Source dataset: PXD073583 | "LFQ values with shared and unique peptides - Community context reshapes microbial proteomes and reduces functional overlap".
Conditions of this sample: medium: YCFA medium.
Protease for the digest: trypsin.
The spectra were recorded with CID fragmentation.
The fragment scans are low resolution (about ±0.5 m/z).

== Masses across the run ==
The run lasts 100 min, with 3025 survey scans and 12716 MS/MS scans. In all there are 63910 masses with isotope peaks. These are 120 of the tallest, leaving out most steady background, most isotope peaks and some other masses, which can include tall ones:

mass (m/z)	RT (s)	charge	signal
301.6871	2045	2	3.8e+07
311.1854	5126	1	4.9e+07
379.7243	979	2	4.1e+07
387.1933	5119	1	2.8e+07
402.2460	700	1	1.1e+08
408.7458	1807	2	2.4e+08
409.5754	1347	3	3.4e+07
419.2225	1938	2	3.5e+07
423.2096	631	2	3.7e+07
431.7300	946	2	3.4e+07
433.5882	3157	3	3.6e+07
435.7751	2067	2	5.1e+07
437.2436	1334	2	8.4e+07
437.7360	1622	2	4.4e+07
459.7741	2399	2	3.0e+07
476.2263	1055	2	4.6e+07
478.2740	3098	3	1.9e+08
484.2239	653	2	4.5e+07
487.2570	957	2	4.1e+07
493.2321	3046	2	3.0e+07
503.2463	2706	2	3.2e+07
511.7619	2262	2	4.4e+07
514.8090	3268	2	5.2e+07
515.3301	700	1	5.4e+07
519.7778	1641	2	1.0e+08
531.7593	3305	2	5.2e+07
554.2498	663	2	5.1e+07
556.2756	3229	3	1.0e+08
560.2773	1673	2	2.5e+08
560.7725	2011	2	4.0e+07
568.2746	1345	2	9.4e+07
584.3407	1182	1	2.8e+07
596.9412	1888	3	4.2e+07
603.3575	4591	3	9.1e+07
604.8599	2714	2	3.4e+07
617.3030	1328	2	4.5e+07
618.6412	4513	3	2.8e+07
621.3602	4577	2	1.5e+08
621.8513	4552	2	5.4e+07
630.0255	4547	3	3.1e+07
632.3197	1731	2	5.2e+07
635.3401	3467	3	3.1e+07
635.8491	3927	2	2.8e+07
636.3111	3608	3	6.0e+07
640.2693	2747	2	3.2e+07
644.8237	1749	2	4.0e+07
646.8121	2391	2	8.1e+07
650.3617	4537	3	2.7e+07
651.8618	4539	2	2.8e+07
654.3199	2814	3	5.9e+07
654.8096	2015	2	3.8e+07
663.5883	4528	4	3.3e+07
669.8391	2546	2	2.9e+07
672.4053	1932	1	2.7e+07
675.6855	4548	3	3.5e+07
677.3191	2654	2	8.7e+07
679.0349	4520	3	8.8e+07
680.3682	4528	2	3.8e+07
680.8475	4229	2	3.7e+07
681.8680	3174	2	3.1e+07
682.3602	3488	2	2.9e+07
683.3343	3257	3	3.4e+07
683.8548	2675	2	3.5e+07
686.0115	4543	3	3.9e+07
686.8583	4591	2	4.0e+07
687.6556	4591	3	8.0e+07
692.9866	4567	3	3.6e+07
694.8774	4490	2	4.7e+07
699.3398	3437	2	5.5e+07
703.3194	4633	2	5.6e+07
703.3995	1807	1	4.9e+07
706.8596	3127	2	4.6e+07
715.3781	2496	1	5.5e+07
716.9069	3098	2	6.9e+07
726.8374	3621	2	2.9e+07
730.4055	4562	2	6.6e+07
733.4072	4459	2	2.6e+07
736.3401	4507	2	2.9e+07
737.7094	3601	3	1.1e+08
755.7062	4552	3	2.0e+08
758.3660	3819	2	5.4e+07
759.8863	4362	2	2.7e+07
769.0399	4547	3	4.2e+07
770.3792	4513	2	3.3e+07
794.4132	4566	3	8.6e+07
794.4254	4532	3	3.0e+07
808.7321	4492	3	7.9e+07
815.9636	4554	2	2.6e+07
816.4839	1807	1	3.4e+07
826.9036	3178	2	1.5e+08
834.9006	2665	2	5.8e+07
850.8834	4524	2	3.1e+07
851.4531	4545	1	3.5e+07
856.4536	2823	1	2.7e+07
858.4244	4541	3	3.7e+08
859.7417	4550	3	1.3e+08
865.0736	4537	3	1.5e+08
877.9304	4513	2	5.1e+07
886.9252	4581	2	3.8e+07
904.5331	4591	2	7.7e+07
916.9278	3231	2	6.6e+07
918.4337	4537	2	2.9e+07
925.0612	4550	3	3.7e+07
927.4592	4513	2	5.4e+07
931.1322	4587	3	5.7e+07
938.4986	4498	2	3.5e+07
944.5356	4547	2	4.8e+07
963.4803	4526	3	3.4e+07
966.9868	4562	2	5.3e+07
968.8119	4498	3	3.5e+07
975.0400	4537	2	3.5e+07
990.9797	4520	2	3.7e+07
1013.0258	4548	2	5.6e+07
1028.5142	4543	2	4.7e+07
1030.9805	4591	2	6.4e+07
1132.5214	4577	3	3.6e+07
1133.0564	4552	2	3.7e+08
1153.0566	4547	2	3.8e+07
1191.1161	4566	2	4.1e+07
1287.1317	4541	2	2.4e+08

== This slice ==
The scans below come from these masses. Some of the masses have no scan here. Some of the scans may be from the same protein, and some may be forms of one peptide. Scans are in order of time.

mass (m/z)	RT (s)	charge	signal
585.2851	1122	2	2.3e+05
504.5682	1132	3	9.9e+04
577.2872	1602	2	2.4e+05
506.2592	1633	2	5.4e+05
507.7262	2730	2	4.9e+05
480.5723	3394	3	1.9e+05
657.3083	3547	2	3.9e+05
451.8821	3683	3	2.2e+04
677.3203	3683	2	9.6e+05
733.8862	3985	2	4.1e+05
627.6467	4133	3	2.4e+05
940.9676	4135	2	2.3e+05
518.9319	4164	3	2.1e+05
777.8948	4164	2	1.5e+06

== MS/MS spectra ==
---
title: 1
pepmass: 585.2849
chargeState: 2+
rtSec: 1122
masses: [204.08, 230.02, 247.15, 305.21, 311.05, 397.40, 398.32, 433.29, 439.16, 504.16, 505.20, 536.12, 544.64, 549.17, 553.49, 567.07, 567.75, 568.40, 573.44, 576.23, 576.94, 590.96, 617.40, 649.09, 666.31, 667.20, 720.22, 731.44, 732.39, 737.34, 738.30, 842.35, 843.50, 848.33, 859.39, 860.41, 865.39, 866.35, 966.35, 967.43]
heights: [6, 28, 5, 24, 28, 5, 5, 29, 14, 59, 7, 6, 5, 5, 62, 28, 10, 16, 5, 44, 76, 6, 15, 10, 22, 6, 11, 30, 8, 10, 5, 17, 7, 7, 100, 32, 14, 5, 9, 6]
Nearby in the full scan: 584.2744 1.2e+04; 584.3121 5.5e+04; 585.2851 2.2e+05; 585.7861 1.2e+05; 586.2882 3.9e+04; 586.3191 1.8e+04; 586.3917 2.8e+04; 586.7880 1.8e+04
Assigned peaks: y2 204.08, y3 305.21, b2 311.05, y4 433.29, b3 439.16, y5 504.16, y5 iso1 505.20, b4-NH3 536.12, precursor-H2O^2+ 576.23, y6 617.40, b5 666.31, b5 iso1 667.20, b6-NH3 720.22, y7 731.44, y7 iso1 732.39, b6 737.34, b6 iso1 738.30, b7-NH3 848.33, y8 859.39, y8 iso1 860.41, b7 865.39, b7 iso1 866.35, b8 966.35, b8 iso1 967.43
Peptide call: YM(ox)QNLAQTGK - 99%

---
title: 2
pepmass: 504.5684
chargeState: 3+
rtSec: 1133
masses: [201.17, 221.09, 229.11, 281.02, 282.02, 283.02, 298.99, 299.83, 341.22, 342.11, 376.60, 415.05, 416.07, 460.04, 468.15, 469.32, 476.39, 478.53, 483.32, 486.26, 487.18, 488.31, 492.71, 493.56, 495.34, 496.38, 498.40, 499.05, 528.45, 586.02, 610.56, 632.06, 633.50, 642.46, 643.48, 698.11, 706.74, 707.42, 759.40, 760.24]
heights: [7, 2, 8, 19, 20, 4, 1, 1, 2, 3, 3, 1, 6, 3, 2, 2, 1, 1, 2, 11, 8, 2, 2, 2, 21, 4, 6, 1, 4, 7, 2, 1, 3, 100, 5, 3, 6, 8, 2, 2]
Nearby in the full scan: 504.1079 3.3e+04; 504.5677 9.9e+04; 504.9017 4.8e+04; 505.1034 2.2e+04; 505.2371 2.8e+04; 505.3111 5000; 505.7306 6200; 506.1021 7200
Assigned peaks: none
Peptide call: unidentified

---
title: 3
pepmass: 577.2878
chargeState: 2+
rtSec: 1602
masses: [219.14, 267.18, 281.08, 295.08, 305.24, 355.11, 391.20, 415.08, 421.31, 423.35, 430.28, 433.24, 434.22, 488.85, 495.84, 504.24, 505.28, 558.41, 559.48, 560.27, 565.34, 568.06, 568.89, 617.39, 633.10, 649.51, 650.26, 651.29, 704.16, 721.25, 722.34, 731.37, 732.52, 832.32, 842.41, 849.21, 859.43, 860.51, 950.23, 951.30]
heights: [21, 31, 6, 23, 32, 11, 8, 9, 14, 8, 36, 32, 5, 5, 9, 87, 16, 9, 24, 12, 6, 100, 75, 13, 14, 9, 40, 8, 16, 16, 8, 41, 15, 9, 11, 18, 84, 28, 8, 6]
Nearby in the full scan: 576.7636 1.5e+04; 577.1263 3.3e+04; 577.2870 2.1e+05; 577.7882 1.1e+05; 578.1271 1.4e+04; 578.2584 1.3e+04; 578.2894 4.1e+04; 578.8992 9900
Relative to scan 1, this peptide measures about 15.99 Da lighter. Recurring here: scan 1's y3, y4, y5, y6, y7 and y8. Shifted by that mass: that scan's b2 to 295.08, b5 to 650.26, b6 to 721.25.
Assigned peaks: a2 267.18, b2 295.08, y3 305.24, y8-H2O^2+ 421.31, y8^2+ 430.28, y4 433.24, y4 iso1 434.22, y9^2+ 495.84, y5 504.24, y5 iso1 505.28, precursor-H2O^2+ 568.06, y6 617.39, b5 650.26, b5 iso1 651.29, b6 721.25, b6 iso1 722.34, y7 731.37, y7 iso1 732.52, b7-NH3 832.32, y8-NH3 842.41, y8 859.43, y8 iso1 860.51
Peptide call: YMQNLAQTGK - 99%

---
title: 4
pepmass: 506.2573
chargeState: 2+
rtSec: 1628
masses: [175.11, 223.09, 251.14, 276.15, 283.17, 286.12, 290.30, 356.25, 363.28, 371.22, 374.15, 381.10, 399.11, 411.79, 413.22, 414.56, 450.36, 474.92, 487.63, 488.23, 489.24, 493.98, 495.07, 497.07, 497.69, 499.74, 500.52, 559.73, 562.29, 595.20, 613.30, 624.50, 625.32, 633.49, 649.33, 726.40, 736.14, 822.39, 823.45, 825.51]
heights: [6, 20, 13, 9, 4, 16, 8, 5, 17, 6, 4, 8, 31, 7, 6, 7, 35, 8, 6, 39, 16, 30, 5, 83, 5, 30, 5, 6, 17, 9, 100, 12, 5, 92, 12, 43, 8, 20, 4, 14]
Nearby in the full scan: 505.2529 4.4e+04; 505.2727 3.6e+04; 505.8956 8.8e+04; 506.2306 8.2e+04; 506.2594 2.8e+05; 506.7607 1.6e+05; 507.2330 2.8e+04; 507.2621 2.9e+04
Assigned peaks: y1 175.11, y2 276.15, b3 286.12, y3 363.28, a4 371.22, b4 399.11, y7^2+ 413.22, y4 450.36, precursor-H2O^2+ 497.07, b5 562.29, y5-H2O 595.20, y5 613.30, b6 649.33, y6 726.40, y7 825.51
Peptide call: ADVIYSSTR - 99%

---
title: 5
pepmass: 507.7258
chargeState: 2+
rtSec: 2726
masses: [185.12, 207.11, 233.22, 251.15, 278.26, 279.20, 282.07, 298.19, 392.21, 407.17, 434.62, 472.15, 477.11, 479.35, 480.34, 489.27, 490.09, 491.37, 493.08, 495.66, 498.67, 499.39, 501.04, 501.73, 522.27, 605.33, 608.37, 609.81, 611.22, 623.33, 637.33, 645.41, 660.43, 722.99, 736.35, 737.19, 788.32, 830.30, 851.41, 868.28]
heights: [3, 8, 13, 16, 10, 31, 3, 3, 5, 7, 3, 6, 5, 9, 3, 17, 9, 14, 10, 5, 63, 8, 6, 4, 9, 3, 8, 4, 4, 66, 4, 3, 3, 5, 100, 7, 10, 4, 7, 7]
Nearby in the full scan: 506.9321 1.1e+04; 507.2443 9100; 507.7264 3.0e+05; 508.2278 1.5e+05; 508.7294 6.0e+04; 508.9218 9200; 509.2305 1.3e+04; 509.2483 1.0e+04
Assigned peaks: a2 251.15, y2 278.26, b2 279.20, b3 392.21, y3 407.17, b4 493.08, precursor-H2O^2+ 498.67, y4 522.27, y5-H2O 605.33, b5 608.37, y5 623.33, y6 736.35, y7 851.41, b7 868.28
Peptide call: YDITDEMK - 99%

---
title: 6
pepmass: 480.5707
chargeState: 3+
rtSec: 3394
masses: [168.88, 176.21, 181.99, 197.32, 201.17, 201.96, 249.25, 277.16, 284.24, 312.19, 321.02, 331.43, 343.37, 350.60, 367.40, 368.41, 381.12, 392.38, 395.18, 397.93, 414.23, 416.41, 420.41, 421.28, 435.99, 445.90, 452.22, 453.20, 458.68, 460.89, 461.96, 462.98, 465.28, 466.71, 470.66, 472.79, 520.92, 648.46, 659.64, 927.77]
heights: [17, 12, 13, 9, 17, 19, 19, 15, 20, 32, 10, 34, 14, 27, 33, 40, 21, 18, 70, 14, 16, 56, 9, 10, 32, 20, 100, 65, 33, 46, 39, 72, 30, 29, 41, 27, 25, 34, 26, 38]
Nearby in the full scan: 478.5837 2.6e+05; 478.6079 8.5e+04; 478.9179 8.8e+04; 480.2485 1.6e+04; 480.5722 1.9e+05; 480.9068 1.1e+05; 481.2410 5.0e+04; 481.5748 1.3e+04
Assigned peaks: none
Peptide call: unassigned

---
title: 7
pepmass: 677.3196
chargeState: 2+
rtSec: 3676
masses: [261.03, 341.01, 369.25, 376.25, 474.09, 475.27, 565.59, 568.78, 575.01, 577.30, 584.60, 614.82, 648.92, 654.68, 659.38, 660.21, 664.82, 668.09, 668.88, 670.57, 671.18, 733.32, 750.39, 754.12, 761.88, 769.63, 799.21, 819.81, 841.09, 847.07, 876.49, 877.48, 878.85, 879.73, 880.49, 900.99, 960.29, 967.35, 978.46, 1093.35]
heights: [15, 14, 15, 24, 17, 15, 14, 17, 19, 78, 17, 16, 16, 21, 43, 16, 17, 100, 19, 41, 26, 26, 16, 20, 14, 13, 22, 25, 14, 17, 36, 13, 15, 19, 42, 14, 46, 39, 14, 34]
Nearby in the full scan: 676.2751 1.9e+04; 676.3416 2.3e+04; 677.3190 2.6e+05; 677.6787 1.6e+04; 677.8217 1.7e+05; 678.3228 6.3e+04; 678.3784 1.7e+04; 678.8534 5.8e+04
Assigned peaks: y2 261.03, b3-H2O 369.25, y3 376.25, b4 474.09, y9^2+ 577.30, precursor-H2O^2+ 668.09, y6 733.32, b6 750.39, y7 880.49, b8-H2O 960.29, y8 967.35, b8 978.46, b9 1093.35
Peptide call: LSWSFEEVDNK - 99%

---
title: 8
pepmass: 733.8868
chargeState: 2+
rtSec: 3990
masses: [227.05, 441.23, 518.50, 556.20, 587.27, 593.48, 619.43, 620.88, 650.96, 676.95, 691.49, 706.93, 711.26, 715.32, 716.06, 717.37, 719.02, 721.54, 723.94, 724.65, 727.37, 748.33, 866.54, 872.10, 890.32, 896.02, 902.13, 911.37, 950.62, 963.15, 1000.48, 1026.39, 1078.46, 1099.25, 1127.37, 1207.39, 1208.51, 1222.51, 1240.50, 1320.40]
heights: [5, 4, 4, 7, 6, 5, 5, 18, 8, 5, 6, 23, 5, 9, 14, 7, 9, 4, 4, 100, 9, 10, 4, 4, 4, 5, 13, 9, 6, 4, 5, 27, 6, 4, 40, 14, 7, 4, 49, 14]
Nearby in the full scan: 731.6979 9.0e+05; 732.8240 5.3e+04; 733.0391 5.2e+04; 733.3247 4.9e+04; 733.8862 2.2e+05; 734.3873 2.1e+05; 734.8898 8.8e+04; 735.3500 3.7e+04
Assigned peaks: b2 227.05, b4 441.23, b5 556.20, y10^2+ 620.88, precursor-H2O^2+ 724.65, y6 748.33, y7 911.37, y8 1026.39, b9 1078.46, y9 1127.37, b10 1207.39, b10 iso1 1208.51, y10-H2O 1222.51, y10 1240.50, b11 1320.40
Peptide call: LLLTDYTEEELK - 99%

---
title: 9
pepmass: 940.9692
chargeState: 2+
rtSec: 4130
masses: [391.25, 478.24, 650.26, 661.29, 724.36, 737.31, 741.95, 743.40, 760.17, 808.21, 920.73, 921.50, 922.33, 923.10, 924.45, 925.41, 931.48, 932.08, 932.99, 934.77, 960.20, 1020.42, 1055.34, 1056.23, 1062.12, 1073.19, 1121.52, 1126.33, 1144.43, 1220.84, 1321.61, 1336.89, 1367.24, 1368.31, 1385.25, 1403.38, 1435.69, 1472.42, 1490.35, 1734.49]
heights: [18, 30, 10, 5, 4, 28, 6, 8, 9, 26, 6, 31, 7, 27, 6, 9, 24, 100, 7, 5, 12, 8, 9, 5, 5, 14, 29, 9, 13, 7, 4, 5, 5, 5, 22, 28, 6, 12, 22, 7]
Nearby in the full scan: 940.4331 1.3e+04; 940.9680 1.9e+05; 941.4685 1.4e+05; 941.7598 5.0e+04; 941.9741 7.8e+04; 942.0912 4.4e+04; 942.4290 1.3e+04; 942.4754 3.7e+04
Assigned peaks: y3 391.25, y4 478.24, y6 650.26, y7 737.31, b7-H2O 741.95, b7-NH3 743.40, b7 760.17, y8 808.21, y9 921.50, y9 iso1 922.33, precursor-H2O^2+ 932.08, b9 960.20, y10 1020.42, b10-H2O 1055.34, b10 1073.19, y11 1121.52, b11-H2O 1126.33, b11 1144.43, y13 1321.61, b14 1403.38, y14 1435.69, b15-H2O 1472.42, b15 1490.35, b17 1734.49
Peptide call: DTNDNTVTVIASTASPFK - 99%

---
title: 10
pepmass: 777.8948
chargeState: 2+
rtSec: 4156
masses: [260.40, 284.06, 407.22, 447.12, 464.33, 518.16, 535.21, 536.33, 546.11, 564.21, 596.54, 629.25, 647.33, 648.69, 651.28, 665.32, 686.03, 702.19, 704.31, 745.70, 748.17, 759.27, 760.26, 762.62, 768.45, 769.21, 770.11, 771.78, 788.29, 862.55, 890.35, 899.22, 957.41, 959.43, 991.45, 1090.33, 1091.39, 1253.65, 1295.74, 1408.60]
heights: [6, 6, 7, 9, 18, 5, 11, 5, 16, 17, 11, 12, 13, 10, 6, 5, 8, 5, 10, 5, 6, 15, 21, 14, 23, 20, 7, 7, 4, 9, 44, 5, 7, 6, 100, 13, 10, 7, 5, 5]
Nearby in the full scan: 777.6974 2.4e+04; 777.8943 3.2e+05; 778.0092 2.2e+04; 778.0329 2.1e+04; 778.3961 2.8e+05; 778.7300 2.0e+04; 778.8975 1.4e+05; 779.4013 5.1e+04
Assigned peaks: y2 260.40, b3-H2O 284.06, y3 407.22, b4-H2O 447.12, y4 464.33, y5-NH3 518.16, y5 535.21, b5-H2O or y11^2+ 546.11, b5 564.21, b6-H2O 647.33, b6 665.32, b7-H2O or y14-H2O^2+ 704.31, y7 762.62, y9 890.35, y10 991.45, y11 1090.33, y12 1253.65, b13 1295.74
Peptide call: EGDYVTGANIAGFLK - 99%

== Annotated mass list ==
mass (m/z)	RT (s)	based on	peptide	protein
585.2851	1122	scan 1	YM(ox)QNLAQTGK	Threonine synthase (A0A1M6EI46)
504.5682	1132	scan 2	unknown	-
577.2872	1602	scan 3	YMQNLAQTGK	Threonine synthase (A0A1M6EI46)
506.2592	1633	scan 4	ADVIYSSTR	Threonine synthase (A0A1M6EI46)
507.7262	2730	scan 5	YDITDEMK	Threonine synthase (A0A1M6EI46)
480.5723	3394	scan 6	unknown	-
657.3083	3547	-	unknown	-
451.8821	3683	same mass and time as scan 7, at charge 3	LSWSFEEVDNK	Glutamate dehydrogenase (A0A1M5TS11)
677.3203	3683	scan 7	LSWSFEEVDNK	Glutamate dehydrogenase (A0A1M5TS11)
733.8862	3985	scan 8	LLLTDYTEEELK	Threonine synthase (A0A1M6EI46)
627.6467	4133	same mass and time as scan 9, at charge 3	DTNDNTVTVIASTASPFK	Threonine synthase (A0A1M6EI46)
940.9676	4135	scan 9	DTNDNTVTVIASTASPFK	Threonine synthase (A0A1M6EI46)
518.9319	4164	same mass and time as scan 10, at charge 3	EGDYVTGANIAGFLK	Glutamate dehydrogenase (A0A1M5TS11)
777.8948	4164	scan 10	EGDYVTGANIAGFLK	Glutamate dehydrogenase (A0A1M5TS11)

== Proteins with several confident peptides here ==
- Scans 1, 3, 4, 5, 8 and 9: 5 peptides of Threonine synthase (SAMN02745229_03734, A0A1M6EI46, Butyrivibrio fibrisolvens). These scans cover residues 2-10, 63-74, 348-365 and 413-430 of its 495 residues.
- Scans 7 and 10: 2 peptides of Glutamate dehydrogenase (SAMN02745229_00606, A0A1M5TS11, Butyrivibrio fibrisolvens). These scans cover residues 391-401 and 423-437 of its 448 residues.